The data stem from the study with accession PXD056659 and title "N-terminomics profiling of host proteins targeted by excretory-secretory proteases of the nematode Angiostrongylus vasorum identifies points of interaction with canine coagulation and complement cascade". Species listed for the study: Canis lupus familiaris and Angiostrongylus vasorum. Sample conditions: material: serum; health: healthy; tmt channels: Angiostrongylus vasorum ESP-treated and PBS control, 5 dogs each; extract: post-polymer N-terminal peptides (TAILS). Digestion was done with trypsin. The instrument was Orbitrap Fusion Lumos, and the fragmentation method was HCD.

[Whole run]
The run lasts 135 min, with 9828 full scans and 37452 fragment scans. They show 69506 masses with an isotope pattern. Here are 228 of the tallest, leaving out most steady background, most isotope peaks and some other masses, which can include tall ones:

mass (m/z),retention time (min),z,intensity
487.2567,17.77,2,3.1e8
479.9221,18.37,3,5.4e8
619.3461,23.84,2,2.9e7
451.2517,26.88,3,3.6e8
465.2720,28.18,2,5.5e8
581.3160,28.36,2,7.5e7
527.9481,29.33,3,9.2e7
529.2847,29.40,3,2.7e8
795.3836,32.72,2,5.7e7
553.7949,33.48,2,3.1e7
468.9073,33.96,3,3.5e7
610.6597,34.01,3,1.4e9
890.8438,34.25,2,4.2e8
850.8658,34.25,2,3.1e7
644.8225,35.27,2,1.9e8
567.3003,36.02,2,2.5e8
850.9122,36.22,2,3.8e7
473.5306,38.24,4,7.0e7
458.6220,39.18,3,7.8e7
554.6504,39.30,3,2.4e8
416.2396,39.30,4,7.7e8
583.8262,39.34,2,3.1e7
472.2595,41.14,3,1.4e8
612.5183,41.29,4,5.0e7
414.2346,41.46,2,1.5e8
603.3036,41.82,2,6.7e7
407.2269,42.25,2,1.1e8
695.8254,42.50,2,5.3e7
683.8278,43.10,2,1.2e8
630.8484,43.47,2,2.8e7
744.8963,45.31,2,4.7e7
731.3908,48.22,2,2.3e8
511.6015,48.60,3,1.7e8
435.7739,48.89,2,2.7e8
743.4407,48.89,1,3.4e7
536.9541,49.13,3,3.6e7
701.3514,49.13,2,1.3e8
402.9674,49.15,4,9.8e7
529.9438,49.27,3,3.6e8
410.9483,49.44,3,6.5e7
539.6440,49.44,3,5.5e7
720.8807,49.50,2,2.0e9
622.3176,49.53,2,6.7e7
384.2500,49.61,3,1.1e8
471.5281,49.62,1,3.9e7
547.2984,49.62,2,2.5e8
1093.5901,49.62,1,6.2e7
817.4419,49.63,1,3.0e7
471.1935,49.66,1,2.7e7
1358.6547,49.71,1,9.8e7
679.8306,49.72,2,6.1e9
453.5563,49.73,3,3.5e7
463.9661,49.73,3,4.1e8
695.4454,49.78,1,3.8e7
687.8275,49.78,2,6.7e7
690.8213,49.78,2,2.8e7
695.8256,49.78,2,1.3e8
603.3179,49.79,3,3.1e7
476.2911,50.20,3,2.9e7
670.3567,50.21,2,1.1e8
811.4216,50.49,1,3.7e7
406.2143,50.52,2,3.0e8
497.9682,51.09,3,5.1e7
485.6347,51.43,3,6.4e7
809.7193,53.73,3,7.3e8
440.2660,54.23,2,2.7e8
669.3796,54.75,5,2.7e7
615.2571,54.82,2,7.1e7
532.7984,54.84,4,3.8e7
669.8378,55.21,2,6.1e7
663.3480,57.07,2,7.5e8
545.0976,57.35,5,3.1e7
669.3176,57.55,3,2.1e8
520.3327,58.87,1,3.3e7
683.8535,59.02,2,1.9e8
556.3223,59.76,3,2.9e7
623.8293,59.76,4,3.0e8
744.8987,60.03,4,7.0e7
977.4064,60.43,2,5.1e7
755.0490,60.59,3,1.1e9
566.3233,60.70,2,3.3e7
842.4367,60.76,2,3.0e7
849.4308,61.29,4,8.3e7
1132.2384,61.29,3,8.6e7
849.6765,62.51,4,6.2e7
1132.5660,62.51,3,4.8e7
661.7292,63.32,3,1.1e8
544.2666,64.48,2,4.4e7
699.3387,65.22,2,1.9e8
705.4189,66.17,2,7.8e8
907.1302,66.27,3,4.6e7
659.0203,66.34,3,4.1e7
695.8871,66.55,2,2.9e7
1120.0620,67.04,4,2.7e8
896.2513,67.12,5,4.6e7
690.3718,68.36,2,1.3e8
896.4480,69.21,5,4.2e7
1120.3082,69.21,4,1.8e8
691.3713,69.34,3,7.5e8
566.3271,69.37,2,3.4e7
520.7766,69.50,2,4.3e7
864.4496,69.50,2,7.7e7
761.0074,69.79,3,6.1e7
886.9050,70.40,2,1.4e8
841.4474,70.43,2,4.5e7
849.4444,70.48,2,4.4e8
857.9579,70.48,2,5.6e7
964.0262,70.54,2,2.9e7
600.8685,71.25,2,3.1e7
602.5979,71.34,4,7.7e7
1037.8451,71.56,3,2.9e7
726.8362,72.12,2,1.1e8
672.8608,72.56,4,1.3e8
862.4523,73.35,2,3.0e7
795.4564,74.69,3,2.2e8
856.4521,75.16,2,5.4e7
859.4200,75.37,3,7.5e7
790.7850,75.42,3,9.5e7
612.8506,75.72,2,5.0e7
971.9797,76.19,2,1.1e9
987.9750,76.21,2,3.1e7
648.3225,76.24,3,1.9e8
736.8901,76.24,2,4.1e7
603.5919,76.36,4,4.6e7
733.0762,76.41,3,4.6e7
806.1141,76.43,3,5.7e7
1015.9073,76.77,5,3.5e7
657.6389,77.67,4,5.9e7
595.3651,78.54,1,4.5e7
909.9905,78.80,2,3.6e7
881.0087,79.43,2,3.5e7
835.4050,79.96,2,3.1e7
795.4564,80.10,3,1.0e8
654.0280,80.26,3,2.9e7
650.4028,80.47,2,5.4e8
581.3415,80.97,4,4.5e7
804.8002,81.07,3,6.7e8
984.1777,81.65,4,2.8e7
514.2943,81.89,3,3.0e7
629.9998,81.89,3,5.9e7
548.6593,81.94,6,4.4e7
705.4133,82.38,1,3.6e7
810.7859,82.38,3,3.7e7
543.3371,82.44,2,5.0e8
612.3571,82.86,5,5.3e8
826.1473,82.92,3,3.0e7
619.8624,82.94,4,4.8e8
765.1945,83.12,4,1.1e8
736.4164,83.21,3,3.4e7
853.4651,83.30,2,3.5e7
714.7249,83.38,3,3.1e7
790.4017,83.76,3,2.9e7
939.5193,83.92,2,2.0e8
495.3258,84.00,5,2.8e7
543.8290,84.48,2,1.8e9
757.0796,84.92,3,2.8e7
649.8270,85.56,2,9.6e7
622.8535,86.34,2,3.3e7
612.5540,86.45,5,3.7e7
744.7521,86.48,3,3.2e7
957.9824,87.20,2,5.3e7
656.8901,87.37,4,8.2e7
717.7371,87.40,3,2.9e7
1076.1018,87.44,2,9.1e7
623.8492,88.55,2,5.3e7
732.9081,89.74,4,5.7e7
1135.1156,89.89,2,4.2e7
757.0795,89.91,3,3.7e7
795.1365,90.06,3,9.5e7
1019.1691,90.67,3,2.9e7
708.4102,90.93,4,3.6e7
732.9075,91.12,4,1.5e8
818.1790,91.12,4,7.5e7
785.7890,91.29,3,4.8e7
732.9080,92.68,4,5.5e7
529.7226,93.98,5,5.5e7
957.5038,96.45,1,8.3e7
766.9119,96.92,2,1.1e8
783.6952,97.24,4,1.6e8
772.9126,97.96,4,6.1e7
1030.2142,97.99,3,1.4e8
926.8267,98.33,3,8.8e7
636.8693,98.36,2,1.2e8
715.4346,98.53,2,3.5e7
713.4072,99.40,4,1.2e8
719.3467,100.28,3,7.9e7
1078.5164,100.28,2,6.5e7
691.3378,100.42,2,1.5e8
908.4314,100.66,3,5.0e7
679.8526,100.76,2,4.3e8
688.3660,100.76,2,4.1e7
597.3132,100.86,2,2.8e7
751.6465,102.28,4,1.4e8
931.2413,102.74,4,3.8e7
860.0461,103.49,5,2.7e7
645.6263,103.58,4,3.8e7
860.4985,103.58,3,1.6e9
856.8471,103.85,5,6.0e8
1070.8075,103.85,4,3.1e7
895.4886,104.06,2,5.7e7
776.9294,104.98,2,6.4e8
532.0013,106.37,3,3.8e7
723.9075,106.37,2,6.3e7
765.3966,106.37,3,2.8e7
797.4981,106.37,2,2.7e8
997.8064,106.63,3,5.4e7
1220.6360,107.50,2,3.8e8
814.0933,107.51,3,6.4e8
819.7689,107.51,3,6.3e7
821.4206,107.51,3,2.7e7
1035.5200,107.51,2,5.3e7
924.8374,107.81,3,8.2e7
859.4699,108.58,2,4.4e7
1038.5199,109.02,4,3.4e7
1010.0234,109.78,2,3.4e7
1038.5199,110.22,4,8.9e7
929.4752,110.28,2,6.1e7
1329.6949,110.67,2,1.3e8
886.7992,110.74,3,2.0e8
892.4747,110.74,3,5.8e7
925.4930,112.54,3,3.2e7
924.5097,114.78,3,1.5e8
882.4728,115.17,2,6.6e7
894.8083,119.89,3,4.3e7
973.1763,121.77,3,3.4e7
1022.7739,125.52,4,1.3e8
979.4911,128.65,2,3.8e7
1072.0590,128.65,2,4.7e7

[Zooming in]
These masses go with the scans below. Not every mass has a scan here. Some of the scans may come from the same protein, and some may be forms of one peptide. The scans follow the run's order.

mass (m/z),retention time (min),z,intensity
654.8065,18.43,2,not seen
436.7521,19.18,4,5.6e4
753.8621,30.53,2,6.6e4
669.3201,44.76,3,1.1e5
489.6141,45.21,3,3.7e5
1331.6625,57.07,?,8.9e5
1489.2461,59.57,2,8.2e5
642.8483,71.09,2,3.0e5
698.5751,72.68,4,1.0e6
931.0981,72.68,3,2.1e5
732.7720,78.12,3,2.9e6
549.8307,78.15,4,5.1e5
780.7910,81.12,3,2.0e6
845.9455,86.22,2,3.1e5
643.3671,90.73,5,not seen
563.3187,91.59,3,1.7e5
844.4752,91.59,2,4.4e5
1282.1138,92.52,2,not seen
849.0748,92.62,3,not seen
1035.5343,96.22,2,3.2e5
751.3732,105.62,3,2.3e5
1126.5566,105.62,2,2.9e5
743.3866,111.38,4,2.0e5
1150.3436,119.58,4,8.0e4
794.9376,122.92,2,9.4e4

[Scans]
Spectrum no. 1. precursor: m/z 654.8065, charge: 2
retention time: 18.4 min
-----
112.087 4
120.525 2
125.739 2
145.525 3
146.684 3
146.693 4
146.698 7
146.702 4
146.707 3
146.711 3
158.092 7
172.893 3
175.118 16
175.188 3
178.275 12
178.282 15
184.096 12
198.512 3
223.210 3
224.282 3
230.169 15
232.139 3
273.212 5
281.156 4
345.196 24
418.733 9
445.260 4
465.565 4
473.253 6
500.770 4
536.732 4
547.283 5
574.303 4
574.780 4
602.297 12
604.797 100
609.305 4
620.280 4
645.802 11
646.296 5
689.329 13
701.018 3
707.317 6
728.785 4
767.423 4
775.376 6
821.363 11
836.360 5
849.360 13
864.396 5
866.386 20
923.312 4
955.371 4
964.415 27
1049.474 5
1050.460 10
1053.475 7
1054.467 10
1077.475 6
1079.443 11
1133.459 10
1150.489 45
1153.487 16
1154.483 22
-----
Assignment: [TMT6plex]-DQESC[Carbamidomethyl]K[Succinyl]GR (fairly confident, 90%)
Marked peaks:
imm. R-NH3 112.087
y1-NH3+ 158.092
y1+ 175.118
cleaved tag 230.169
y2+ 232.139
b1+ 345.196
a2+ 445.260
b2+ 473.253
a3+ 574.303
b3+ 602.297
y4+ 620.280
parent-H2O++ 645.802
parent-NH3++ 646.296
b4+ 689.329
y5+ 707.317
a5+ 821.363
y6+ 836.360
b5+ 849.360
y7+ 964.415
a6+ 1049.474
b6+ 1077.475

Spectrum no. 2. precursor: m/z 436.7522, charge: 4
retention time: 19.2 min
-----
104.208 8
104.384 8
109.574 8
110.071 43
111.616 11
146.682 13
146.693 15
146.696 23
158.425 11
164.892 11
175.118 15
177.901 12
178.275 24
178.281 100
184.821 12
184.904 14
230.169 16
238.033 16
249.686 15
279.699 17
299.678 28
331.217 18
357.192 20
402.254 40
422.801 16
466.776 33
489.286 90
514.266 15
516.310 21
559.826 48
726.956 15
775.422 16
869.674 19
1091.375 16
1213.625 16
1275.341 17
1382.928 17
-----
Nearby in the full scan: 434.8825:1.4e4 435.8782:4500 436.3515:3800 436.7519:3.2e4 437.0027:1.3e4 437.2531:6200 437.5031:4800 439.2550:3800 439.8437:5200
Assignment: [TMT6plex]-TASHSVSK[TMT6plex]QGQR (confident, 99%)
Marked peaks:
imm. H 110.071
y1+ 175.118
cleaved tag 230.169
b1+ 331.217
b5++ 357.192
b2+ 402.254
y6++ 466.776
b3+ 489.286
y7++ 516.310
y8++ 559.826

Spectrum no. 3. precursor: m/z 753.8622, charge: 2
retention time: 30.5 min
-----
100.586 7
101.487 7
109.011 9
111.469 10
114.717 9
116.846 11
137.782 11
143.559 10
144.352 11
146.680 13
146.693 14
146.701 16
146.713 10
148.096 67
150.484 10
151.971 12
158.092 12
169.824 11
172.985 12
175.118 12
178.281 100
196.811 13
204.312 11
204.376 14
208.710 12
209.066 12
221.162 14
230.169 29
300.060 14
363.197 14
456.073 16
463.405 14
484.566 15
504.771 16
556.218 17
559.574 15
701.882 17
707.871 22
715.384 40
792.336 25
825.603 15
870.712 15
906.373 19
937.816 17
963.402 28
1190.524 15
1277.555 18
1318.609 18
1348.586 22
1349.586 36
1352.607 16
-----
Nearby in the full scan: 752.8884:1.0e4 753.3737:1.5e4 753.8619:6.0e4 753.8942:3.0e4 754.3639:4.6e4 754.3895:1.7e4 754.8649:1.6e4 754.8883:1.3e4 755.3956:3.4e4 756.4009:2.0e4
Assignment: [TMT6plex]-SC[Carbamidomethyl]EADNGLGAQR (leaning, 80%); alternatively none of these (doubtful, 20%)
Marked peaks:
y1-NH3+ 158.092
y1+ 175.118
cleaved tag 230.169
y7+ 715.384
b5+ 792.336
b6+ 906.373
b7+ 963.402
y11+ 1190.524

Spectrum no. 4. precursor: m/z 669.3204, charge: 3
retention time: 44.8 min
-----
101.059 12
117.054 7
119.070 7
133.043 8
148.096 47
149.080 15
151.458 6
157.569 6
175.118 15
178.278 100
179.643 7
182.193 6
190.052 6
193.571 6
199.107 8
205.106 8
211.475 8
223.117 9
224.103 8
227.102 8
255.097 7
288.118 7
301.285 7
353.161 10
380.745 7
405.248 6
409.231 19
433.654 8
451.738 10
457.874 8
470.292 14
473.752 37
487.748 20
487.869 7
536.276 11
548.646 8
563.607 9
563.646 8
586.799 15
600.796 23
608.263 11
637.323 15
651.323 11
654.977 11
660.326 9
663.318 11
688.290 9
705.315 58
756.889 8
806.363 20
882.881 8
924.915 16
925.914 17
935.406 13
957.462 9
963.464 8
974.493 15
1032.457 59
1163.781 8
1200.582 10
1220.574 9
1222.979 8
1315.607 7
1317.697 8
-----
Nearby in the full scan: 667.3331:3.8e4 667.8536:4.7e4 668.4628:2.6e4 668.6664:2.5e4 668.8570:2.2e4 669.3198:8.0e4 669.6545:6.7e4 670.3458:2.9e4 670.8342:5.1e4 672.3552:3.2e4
Assignment: [TMT6plex]-RTPTC[Carbamidomethyl]EPETPLC[Carbamidomethyl]C[Carbamidomethyl]R (fairly confident, 90%)
Marked peaks:
imm. C(cam) 133.043
y1+ 175.118
y5++ 353.161
b2-NH3+ 470.292
b6++ 487.748
b7++ 536.276
b8++ 600.796
y4+ 608.263
b9++ 651.323
parent-H2O+++ 663.318
y5-NH3+ 688.290
y5+ 705.315
y6+ 806.363
y7+ 935.406
b6-NH3+ 957.462
b6+ 974.493
y8+ 1032.457
b8+ 1200.582

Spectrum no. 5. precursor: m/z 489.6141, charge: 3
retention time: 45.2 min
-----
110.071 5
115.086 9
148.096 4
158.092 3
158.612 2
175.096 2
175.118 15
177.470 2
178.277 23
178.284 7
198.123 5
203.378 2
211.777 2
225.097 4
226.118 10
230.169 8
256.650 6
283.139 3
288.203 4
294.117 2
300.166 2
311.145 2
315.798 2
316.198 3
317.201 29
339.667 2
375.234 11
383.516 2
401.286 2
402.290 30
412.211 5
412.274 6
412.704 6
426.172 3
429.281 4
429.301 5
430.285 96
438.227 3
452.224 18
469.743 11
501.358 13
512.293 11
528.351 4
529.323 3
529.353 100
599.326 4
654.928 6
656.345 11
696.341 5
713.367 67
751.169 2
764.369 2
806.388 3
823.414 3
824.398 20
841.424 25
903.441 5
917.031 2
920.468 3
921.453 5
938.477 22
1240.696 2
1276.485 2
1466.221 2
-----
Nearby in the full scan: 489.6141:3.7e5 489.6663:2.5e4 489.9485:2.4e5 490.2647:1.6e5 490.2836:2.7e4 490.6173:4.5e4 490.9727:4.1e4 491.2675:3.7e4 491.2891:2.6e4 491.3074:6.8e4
Assignment: [TMT6plex]-SIVPQGGSHSLR (confident, 99%)
Marked peaks:
imm. H 110.071
y1-NH3+ 158.092
y1+ 175.118
int PQ-CO 198.123
int SH 225.097
int PQ 226.118
cleaved tag 230.169
y4++ 256.650
int PQG 283.139
y2+ 288.203
y5++ 300.166
b1+ 317.201
y3+ 375.234
a2+ 402.290
y8-H2O++ 412.211
b2-H2O+ 412.274
y8-NH3++ 412.704
b2+ 430.285
y9++ 469.743
a3+ 501.358
y4+ 512.293
b3+ 529.353
y5+ 599.326
y6+ 656.345
y7-NH3+ 696.341
y7+ 713.367
y8-H2O+ 823.414
y8-NH3+ 824.398
y8+ 841.424
y9-H2O+ 920.468
y9-NH3+ 921.453
y9+ 938.477

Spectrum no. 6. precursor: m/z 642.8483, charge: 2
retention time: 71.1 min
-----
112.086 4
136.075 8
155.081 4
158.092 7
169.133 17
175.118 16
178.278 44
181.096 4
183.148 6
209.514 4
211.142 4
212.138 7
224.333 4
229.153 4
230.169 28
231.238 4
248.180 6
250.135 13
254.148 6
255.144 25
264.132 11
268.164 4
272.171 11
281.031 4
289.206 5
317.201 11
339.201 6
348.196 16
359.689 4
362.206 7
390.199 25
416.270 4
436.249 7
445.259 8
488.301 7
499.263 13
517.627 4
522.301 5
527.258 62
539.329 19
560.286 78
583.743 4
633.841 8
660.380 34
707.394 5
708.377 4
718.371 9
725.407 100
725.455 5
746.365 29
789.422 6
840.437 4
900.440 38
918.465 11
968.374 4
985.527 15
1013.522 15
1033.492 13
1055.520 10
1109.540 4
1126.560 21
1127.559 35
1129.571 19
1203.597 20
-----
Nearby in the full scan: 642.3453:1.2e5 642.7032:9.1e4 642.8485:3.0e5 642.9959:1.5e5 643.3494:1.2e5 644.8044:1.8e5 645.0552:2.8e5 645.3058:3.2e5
Assignment: [TMT6plex]-SQDWPGLPR (confident, 99%)
Marked peaks:
imm. R-NH3 112.086
int PG 155.081
y1-NH3+ 158.092
y1+ 175.118
int LP-CO 183.148
int LP 211.142
cleaved tag 230.169
y2-NH3+ 255.144
int PGL 268.164
y2+ 272.171
a1+ 289.206
b1+ 317.201
b2+ 445.259
y5-NH3+ 522.301
y5+ 539.329
b3+ 560.286
parent-H2O++ 633.841
y6-NH3+ 708.377
a4+ 718.371
y6+ 725.407
b4+ 746.365
y7+ 840.437
b6+ 900.440
a7+ 985.527
b7+ 1013.522

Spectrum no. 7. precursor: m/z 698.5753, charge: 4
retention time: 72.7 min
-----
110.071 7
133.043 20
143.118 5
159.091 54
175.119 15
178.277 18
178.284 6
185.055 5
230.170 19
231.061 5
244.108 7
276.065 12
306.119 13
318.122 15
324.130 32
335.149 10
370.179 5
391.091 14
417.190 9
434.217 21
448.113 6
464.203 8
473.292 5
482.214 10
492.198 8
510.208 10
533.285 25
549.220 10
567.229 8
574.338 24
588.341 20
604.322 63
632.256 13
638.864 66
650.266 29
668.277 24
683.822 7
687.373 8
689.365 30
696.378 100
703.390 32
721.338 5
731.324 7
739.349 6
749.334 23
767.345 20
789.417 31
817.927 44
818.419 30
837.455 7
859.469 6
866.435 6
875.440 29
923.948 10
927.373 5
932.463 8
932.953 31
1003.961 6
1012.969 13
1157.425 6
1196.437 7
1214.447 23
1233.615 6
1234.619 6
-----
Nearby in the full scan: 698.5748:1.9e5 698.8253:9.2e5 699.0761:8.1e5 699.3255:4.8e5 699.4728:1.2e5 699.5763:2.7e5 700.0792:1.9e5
Assignment: EGHWGTVC[Carbamidomethyl]DDGWDTK[TMT6plex]DVAVVC[Carbamidomethyl]R (confident, 99%)
Marked peaks:
imm. H 110.071
imm. C(cam) 133.043
imm. W 159.091
y1+ 175.119
cleaved tag 230.170
int DD 231.061
int WG 244.108
int C[Carbamidomethyl]D 276.065
b3-H2O+ 306.119
y2-NH3+ 318.122
b3+ 324.130
y2+ 335.149
int C[Carbamidomethyl]DD 391.091
y3-NH3+ 417.190
y3+ 434.217
int C[Carbamidomethyl]DDG 448.113
int K[TMT6plex]D 473.292
a4+ 482.214
b4-H2O+ 492.198
b4+ 510.208
y4+ 533.285
b5-H2O+ 549.220
b5+ 567.229
int DTK[TMT6plex] 574.338
y8++ 588.341
y5+ 604.322
y9++ 638.864
b6-H2O+ 650.266
b6+ 668.277
y10-H2O++ 687.373
int DTK[TMT6plex]D 689.365
y10++ 696.378
y6+ 703.390
a7+ 739.349
b7-H2O+ 749.334
b7+ 767.345
y11++ 789.417
y12++ 817.927
y7+ 818.419
y13-H2O++ 866.435
y13++ 875.440
y14-H2O++ 923.948
b8+ 927.373
y14++ 932.953
y15-H2O++ 1003.961
y15++ 1012.969
b10+ 1157.425
b11-H2O+ 1196.437
b11+ 1214.447

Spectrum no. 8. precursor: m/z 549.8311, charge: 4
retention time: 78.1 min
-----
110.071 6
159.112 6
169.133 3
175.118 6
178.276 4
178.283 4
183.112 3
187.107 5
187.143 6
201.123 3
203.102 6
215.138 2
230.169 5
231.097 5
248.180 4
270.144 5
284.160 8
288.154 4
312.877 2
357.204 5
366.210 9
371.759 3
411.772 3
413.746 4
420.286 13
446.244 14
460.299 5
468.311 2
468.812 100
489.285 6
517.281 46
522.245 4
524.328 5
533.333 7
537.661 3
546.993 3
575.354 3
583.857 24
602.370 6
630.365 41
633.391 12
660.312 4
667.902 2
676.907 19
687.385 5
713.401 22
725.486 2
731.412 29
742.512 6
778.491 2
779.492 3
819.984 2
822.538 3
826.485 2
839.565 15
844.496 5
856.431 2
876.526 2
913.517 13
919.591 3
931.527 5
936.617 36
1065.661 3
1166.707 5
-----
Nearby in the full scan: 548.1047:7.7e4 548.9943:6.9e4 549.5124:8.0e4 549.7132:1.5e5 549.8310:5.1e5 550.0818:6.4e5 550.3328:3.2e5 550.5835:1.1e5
Assignment: [TMT6plex]-SEAITLSVTEPPPK[TMT6plex]IR (confident, 99%)
Marked peaks:
int SV-CO 159.112
y1+ 175.118
int LS-H2O 183.112
int SV 187.107
int IT-CO 187.143
int LS 201.123
int TE-CO 203.102
int IT 215.138
cleaved tag 230.169
int TE 231.097
int SVT-H2O 270.144
int SVT 288.154
y6+++ 312.877
y4++ 371.759
y5-NH3++ 411.772
y5++ 420.286
b2+ 446.244
y6-NH3++ 460.299
y6++ 468.812
a3+ 489.285
b3+ 517.281
y7-H2O++ 524.328
y7++ 533.333
y8++ 583.857
a4+ 602.370
b4+ 630.365
y9++ 633.391
y10-H2O++ 667.902
y10++ 676.907
b5-H2O+ 713.401
y4-NH3+ 725.486
b5+ 731.412
y4+ 742.512
y5-NH3+ 822.538
b6-H2O+ 826.485
y5+ 839.565
b6+ 844.496
b7-H2O+ 913.517
y6-NH3+ 919.591
b7+ 931.527
y6+ 936.617
y7+ 1065.661
y8+ 1166.707

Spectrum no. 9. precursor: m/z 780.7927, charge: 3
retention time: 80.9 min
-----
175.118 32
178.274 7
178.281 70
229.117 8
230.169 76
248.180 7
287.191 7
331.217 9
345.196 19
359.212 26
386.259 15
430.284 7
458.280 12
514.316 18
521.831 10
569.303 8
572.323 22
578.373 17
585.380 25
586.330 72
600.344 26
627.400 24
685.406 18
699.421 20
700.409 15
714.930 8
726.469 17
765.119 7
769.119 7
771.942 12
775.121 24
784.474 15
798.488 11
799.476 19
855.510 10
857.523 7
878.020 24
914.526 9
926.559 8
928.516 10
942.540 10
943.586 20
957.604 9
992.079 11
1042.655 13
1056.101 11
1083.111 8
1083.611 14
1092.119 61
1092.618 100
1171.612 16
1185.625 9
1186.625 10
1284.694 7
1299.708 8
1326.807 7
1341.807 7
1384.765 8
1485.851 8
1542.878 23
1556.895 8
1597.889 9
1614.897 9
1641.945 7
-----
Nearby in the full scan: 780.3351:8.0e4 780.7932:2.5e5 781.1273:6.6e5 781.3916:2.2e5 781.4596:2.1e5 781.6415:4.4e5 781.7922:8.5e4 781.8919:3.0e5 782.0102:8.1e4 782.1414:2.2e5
Assignment: [TMT6plex]-EVQLVGSGGELVK[TMT6plex]PGGSLR (leaning, 75%); alternatively none of these (doubtful, 25%)
Marked peaks:
y1+ 175.118
cleaved tag 230.169
a1+ 331.217
b1+ 359.212
a2+ 430.284
b2+ 458.280
y8++ 521.831
y9++ 578.373
b4+ 699.421
y14++ 771.942
parent-NH3+++ 775.121
b5+ 798.488
b6+ 855.510
b13++ 878.020
b7+ 942.540
y7+ 943.586
y8+ 1042.655
b10+ 1185.625
b10+ iso1 1186.625
y11+ 1341.807
y13+ 1485.851
y14+ 1542.878
y15+ 1641.945

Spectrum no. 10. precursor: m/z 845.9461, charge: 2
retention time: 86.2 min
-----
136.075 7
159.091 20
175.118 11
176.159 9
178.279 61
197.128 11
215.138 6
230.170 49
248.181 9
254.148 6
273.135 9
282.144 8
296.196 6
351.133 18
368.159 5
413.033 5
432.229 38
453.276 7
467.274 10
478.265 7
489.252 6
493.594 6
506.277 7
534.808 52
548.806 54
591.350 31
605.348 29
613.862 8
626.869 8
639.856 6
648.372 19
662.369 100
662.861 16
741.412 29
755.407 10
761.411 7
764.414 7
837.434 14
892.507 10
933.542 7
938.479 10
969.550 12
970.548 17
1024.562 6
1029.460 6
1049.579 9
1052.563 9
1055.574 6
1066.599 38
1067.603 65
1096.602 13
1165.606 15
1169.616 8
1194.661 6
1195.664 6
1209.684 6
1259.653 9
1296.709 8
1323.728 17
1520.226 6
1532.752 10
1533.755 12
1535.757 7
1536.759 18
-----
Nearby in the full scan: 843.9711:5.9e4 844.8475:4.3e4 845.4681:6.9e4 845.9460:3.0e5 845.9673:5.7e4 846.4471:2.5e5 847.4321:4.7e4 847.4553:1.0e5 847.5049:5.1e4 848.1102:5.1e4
Assignment: [TMT6plex]-SDGK[TMT6plex]SYLNWY (confident, 99%)
Marked peaks:
imm. Y 136.075
imm. W 159.091
cleaved tag 230.170
y2+ 368.159
b2+ 432.229
b5++ 467.274
b3+ 489.252
b6++ 548.806
b7++ 605.348
b8++ 662.369
b9++ 755.407
parent-NH3++ 837.434
b5+ 933.542
b6+ 1096.602
b7+ 1209.684
y8+ 1259.653
b8+ 1323.728

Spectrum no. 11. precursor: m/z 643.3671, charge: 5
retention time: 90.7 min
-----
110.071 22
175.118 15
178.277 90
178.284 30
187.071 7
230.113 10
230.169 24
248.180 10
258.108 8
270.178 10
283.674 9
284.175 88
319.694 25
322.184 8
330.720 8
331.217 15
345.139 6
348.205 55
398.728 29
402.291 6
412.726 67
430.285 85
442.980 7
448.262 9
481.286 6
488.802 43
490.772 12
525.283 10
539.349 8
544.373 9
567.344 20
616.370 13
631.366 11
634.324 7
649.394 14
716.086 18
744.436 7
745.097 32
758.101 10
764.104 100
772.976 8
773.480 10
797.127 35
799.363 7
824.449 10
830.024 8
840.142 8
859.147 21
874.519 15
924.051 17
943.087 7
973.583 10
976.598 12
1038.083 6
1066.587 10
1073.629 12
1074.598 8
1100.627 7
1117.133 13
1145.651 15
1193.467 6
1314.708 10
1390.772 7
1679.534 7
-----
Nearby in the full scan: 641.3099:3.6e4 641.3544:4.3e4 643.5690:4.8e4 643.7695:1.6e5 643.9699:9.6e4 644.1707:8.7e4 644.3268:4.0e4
Assignment: [TMT6plex]-TVHAGEVGSAEVVK[TMT6plex]EAVDTLK[TMT6plex]TER (confident, 99%)
Marked peaks:
imm. H 110.071
y1+ 175.118
int GE 187.071
cleaved tag 230.169
int AGE 258.108
b3++ 284.175
b4++ 319.694
b1+ 331.217
int GSAE 345.139
b5++ 348.205
a2+ 402.291
b6++ 412.726
b2+ 430.285
y6++ 488.802
b8++ 490.772
b9-H2O++ 525.283
a3+ 539.349
b3+ 567.344
y12+++ 616.370
y9++ 631.366
b11++ 634.324
y13+++ 649.394
y15+++ 716.086
y16+++ 745.097
y17+++ 764.104
y18+++ 797.127
b6+ 824.449
y19+++ 840.142
y20+++ 859.147
y11++ 874.519
y12++ 924.051
y13++ 973.583
y6+ 976.598
y15++ 1073.629
y7-NH3+ 1074.598
y16++ 1117.133
y17++ 1145.651
y10+ 1390.772

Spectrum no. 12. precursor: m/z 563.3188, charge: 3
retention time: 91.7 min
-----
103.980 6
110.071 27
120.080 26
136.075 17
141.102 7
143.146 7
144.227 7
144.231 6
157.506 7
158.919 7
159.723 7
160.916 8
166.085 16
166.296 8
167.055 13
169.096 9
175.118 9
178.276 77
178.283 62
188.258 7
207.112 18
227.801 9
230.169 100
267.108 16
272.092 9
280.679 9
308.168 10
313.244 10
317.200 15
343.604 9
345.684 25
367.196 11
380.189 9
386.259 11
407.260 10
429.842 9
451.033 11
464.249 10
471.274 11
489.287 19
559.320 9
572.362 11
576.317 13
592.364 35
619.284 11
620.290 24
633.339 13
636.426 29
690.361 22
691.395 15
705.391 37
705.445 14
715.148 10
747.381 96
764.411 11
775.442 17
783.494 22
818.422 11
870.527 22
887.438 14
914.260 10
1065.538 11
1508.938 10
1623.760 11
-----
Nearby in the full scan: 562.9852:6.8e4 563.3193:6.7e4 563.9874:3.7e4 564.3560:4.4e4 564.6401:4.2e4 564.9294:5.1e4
Assignment: [TMT6plex]-SATSGGGASFK[TMT6plex]LF (confident, 99%)
Marked peaks:
imm. F 120.080
y1+ 166.085
cleaved tag 230.169
b1+ 317.200
b3-H2O+ 471.274
b3+ 489.287
b4+ 576.317
int SFK[TMT6plex] 592.364
b5+ 633.339
y3+ 636.426
b6+ 690.361
b11++ 705.391
int SFK[TMT6plex]L 705.445
b7+ 747.381
y4+ 783.494
b8+ 818.422
y5+ 870.527
b9-H2O+ 887.438

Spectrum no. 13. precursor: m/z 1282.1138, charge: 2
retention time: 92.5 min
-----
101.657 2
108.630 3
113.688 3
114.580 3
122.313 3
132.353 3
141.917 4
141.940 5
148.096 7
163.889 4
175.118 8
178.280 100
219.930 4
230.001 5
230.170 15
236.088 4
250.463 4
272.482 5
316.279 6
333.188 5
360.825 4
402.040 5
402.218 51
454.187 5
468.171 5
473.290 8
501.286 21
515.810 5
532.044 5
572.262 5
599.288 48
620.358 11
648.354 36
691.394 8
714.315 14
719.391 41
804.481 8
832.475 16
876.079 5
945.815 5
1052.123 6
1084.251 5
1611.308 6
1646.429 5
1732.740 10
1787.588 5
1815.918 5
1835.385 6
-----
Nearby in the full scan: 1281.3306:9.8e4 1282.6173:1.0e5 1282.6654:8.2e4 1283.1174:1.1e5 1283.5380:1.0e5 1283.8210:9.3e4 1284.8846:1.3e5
Assignment: [TMT6plex]-GDVFALPEDEYGVIDDHEGTR (fairly confident, 90%)
Marked peaks:
y1+ 175.118
cleaved tag 230.170
y3+ 333.188
b2+ 402.218
a3+ 473.290
b3+ 501.286
y5+ 599.288
a4+ 620.358
b4+ 648.354
a5+ 691.394
y6+ 714.315
b5+ 719.391
a6+ 804.481
b6+ 832.475

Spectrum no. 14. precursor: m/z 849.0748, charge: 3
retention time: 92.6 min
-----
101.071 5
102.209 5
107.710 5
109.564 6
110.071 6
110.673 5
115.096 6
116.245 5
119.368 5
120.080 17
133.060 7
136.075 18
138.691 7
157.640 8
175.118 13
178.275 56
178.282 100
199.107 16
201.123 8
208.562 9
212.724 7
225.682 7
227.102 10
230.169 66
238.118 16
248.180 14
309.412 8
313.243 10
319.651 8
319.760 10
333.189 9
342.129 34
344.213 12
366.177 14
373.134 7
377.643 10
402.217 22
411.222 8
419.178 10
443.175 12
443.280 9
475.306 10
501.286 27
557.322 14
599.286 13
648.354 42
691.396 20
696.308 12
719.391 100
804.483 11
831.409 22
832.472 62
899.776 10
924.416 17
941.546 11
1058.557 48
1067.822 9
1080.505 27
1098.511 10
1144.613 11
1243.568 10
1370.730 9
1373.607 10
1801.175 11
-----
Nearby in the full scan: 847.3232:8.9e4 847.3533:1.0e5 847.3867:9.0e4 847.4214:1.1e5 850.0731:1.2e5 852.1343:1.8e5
Relative to scan 13, the neutral mass is about 18.01 Da lighter. Recurring here: that scan's b2+, b3+, b4+, b5+, b6+, y1+, y3+ and y5+. Shifted by that mass: that scan's y6+ to 696.308.
Assignment: [TMT6plex]-GDVFALPEDEYGVIDD[Dehydrated]HEGTR (fairly confident, 85%); alternatively none of these (doubtful, 15%)
Marked peaks:
imm. H 110.071
imm. F 120.080
imm. Y 136.075
y1+ 175.118
cleaved tag 230.169
y3+ 333.189
int PED 342.129
b2+ 402.217
int ALPE 411.222
b3+ 501.286
y5+ 599.286
b4+ 648.354
a5+ 691.396
y6+ 696.308
b5+ 719.391
a6+ 804.483
b6+ 832.472
y8+ 924.416
y10+ 1080.505
y11+ 1243.568

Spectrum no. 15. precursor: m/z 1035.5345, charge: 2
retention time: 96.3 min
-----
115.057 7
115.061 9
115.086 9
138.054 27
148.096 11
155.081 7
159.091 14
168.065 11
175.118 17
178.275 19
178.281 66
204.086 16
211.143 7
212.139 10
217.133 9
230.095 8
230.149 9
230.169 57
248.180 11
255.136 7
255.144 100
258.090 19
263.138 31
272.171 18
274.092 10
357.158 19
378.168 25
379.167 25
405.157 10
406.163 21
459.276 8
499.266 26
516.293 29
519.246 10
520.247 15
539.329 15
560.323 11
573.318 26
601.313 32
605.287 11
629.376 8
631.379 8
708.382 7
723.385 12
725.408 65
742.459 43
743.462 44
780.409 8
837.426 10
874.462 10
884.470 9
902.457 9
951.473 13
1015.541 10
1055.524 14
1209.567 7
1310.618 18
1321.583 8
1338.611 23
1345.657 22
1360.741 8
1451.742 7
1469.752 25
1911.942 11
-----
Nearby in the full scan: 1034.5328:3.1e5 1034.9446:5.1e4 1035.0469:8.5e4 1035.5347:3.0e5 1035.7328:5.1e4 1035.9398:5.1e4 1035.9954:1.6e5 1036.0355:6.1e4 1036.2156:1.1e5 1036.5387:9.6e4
Relative to scan 6, the neutral mass is about 785.37 Da heavier. Shared peaks include scan 6's y1+, y2+, y5+ and y6+. Moved by the same mass: that scan's b3+ to 1345.657 (b12+ here).
Assignment: [TMT6plex]-GGAGEPGFISQDWPGLPR (fairly confident, 90%)
Marked peaks:
imm. W 159.091
y1+ 175.118
cleaved tag 230.169
y2-NH3+ 255.144
y2+ 272.171
y5+ 539.329
a5+ 573.318
b5+ 601.313
y6-NH3+ 708.382
y6+ 725.408
a8+ 874.462
b8+ 902.457
y8-NH3+ 951.473
b9+ 1015.541
y9+ 1055.524
b12+ 1345.657
y13-H2O+ 1451.742
y13+ 1469.752

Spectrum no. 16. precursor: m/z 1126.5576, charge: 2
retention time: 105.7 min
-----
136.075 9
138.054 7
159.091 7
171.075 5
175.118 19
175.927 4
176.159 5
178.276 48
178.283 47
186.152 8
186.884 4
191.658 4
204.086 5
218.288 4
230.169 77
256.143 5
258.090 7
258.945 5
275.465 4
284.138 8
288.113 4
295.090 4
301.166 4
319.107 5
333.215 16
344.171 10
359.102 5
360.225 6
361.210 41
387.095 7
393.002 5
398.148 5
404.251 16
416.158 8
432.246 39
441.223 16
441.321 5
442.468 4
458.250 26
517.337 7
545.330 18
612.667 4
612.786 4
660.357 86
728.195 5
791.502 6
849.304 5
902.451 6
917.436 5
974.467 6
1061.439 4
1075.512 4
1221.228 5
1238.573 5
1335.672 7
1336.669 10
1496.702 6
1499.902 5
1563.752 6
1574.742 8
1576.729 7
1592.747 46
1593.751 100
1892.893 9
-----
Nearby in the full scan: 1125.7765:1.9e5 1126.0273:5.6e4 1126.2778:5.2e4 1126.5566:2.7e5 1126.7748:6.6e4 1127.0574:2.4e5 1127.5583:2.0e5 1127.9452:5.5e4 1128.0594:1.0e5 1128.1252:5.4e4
Assignment: [TMT6plex]-MALDPC[Carbamidomethyl]SAYISLNEPWR (confident, 99%)
Marked peaks:
imm. Y 136.075
imm. W 159.091
y1+ 175.118
cleaved tag 230.169
int PW-CO 256.143
int PC[Carbamidomethyl] 258.090
int PW 284.138
int C[Carbamidomethyl]SA 319.107
a1+ 333.215
y2-NH3+ 344.171
b1+ 361.210
a2+ 404.251
int PC[Carbamidomethyl]SA 416.158
b2+ 432.246
y3-NH3+ 441.223
y3+ 458.250
a3+ 517.337
b3+ 545.330
b4+ 660.357
b6+ 917.436
b8+ 1075.512
b9+ 1238.573
y11+ 1335.672
y11+ iso1 1336.669
y13-H2O+ 1574.742
y13+ 1592.747

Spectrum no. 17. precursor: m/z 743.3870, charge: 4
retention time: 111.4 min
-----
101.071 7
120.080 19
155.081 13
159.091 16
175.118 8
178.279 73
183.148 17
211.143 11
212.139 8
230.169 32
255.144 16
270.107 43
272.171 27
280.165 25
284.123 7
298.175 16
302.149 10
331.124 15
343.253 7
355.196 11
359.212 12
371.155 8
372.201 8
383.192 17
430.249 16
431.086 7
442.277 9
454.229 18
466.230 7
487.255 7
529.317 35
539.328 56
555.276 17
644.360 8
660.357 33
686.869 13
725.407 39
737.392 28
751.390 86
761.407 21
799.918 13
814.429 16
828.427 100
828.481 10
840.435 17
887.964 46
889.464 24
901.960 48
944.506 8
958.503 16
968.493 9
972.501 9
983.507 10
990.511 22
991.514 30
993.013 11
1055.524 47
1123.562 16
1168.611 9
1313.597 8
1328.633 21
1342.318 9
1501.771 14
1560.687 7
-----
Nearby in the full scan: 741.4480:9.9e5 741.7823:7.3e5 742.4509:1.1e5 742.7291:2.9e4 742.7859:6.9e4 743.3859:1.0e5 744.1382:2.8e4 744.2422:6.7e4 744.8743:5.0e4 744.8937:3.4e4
Against scan 15, this peptide measures about 900.46 Da heavier. The peaks in common include scan 15's y1+, y2+, y5+, y6+ and y9+. Moved by the same mass: scan 15's b5+ to 1501.771 (b12+ here).
Assignment: [TMT6plex]-LFWNRPSGGAGEPGFISQDWPGLPR (confident, 99%)
Marked peaks:
imm. Q 101.071
imm. F 120.080
int PG 155.081
imm. W 159.091
y1+ 175.118
int LP-CO 183.148
int LP 211.143
cleaved tag 230.169
y2-NH3+ 255.144
y2+ 272.171
int GEP 284.123
int PGF 302.149
int SQD 331.124
b1+ 343.253
y4+ 442.277
y5+ 539.328
b11++ 686.869
y6+ 725.407
b12++ 751.390
b13++ 799.918
b14++ 828.427
y7+ 840.435
b15++ 901.960
b16++ 958.503
y8+ 968.493
b17-H2O++ 993.013
y9+ 1055.524
b19++ 1123.562
y10+ 1168.611
b12+ 1501.771

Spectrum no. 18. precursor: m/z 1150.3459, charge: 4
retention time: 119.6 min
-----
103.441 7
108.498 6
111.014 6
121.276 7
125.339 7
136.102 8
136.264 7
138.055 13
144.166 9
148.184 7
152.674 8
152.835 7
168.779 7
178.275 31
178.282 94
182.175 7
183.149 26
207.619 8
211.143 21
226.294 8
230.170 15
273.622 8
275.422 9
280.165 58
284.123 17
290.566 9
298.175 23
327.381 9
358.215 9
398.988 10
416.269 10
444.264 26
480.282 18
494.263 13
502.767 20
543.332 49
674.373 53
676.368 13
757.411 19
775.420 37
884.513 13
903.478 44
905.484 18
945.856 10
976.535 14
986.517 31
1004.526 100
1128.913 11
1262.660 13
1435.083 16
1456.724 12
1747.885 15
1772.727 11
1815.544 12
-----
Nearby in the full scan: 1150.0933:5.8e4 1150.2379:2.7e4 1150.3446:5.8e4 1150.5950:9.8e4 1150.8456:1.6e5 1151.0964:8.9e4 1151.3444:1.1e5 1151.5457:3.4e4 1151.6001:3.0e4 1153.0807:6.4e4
Assignment: [TMT6plex]-IESSSSHVAEGQTLDLNC[Carbamidomethyl]LVAGQAHAQVTWHK[Succinyl]RGGSLPAR with an M+1 precursor (doubtful, 35%); alternatively [TMT6plex]-IAELEK[TMT6plex]QYPALDM[Oxidation]EVASGRHGAQNGMAPLEGVC[Carbamidomethyl]LEALR (doubtful, 10%); alternatively none of these (tentative, 55%)
More than one sequence is compatible with the scan.
Marked peaks (first sequence):
cleaved tag 230.170
y5+ 543.332
y17++ 986.517

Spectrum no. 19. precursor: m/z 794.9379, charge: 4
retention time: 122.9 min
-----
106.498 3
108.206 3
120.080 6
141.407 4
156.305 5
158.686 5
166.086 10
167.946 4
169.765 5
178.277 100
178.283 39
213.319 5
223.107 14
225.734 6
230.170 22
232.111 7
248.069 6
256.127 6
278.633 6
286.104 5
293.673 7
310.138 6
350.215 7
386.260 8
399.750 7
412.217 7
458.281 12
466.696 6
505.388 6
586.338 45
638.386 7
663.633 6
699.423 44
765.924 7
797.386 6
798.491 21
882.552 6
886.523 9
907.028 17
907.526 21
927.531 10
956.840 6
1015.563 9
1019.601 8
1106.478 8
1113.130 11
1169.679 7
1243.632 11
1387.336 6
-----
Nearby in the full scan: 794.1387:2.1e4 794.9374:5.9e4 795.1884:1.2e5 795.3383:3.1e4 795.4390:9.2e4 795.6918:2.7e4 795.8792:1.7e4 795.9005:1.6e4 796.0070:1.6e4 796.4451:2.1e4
Assignment: not identified

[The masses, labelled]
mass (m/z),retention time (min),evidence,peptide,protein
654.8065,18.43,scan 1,[TMT6plex]-DQESC[Carbamidomethyl]K[Succinyl]GR,VTN
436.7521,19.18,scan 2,[TMT6plex]-TASHSVSK[TMT6plex]QGQR,Fc receptor like 2 (A0A8C0YZN7)
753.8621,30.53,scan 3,[TMT6plex]-SC[Carbamidomethyl]EADNGLGAQR (uncertain),"Fc receptor like 2 (A0A8C0YZN7), if the peptide is right"
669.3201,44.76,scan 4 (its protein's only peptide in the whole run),[TMT6plex]-RTPTC[Carbamidomethyl]EPETPLC[Carbamidomethyl]C[Carbamidomethyl]R,INHBE (rests on one peptide)
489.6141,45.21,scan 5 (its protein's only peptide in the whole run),[TMT6plex]-SIVPQGGSHSLR,HSPG2 (rests on one peptide)
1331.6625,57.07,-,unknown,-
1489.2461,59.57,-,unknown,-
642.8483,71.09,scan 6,[TMT6plex]-SQDWPGLPR,VTN
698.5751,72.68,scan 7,EGHWGTVC[Carbamidomethyl]DDGWDTK[TMT6plex]DVAVVC[Carbamidomethyl]R,Fc receptor like 2 (A0A8C0YZN7)
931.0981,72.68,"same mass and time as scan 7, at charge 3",EGHWGTVC[Carbamidomethyl]DDGWDTK[TMT6plex]DVAVVC[Carbamidomethyl]R,Fc receptor like 2 (A0A8C0YZN7)
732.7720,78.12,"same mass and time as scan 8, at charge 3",[TMT6plex]-SEAITLSVTEPPPK[TMT6plex]IR,Fc receptor like 2 (A0A8C0YZN7)
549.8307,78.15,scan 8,[TMT6plex]-SEAITLSVTEPPPK[TMT6plex]IR,Fc receptor like 2 (A0A8C0YZN7)
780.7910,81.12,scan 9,[TMT6plex]-EVQLVGSGGELVK[TMT6plex]PGGSLR (uncertain),-
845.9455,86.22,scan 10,[TMT6plex]-SDGK[TMT6plex]SYLNWY,Ig-like domain-containing protein (A0A8C0SLK7)
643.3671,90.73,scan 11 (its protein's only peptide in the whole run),[TMT6plex]-TVHAGEVGSAEVVK[TMT6plex]EAVDTLK[TMT6plex]TER,ADA (rests on one peptide)
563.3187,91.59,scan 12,[TMT6plex]-SATSGGGASFK[TMT6plex]LF,Fc receptor like 2 (A0A8C0YZN7)
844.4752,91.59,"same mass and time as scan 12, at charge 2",[TMT6plex]-SATSGGGASFK[TMT6plex]LF,Fc receptor like 2 (A0A8C0YZN7)
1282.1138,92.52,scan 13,[TMT6plex]-GDVFALPEDEYGVIDDHEGTR,VTN
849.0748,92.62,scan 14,[TMT6plex]-GDVFALPEDEYGVIDD[Dehydrated]HEGTR,VTN
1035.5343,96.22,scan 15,[TMT6plex]-GGAGEPGFISQDWPGLPR,VTN
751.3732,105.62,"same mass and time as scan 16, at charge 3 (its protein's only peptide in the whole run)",[TMT6plex]-MALDPC[Carbamidomethyl]SAYISLNEPWR,OIT3 (rests on one peptide)
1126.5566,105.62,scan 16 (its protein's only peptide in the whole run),[TMT6plex]-MALDPC[Carbamidomethyl]SAYISLNEPWR,OIT3 (rests on one peptide)
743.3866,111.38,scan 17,[TMT6plex]-LFWNRPSGGAGEPGFISQDWPGLPR,VTN
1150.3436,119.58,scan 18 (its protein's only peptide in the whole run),[TMT6plex]-IESSSSHVAEGQTLDLNC[Carbamidomethyl]LVAGQAHAQVTWHK[Succinyl]RGGSLPAR with an M+1 precursor (only a guess),"HSPG2, if the peptide is right (rests on one peptide)"
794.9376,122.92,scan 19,unknown,-

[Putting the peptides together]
- Scans 1, 6, 13, 14, 15 and 17: 5 peptides of Vitronectin (VTN, A0A8C0T6T8, Canis lupus). These scans cover residues 20-27, 65-85 and 313-337 of its 470 residues.
- Scans 2, 7, 8 and 12: 4 peptides of Fc receptor like 2 (LOC490399, A0A8C0YZN7, Canis lupus). These scans cover residues 223-234, 387-399, 421-436 and 453-474 of its 543 residues. Scan 3 may belong here too.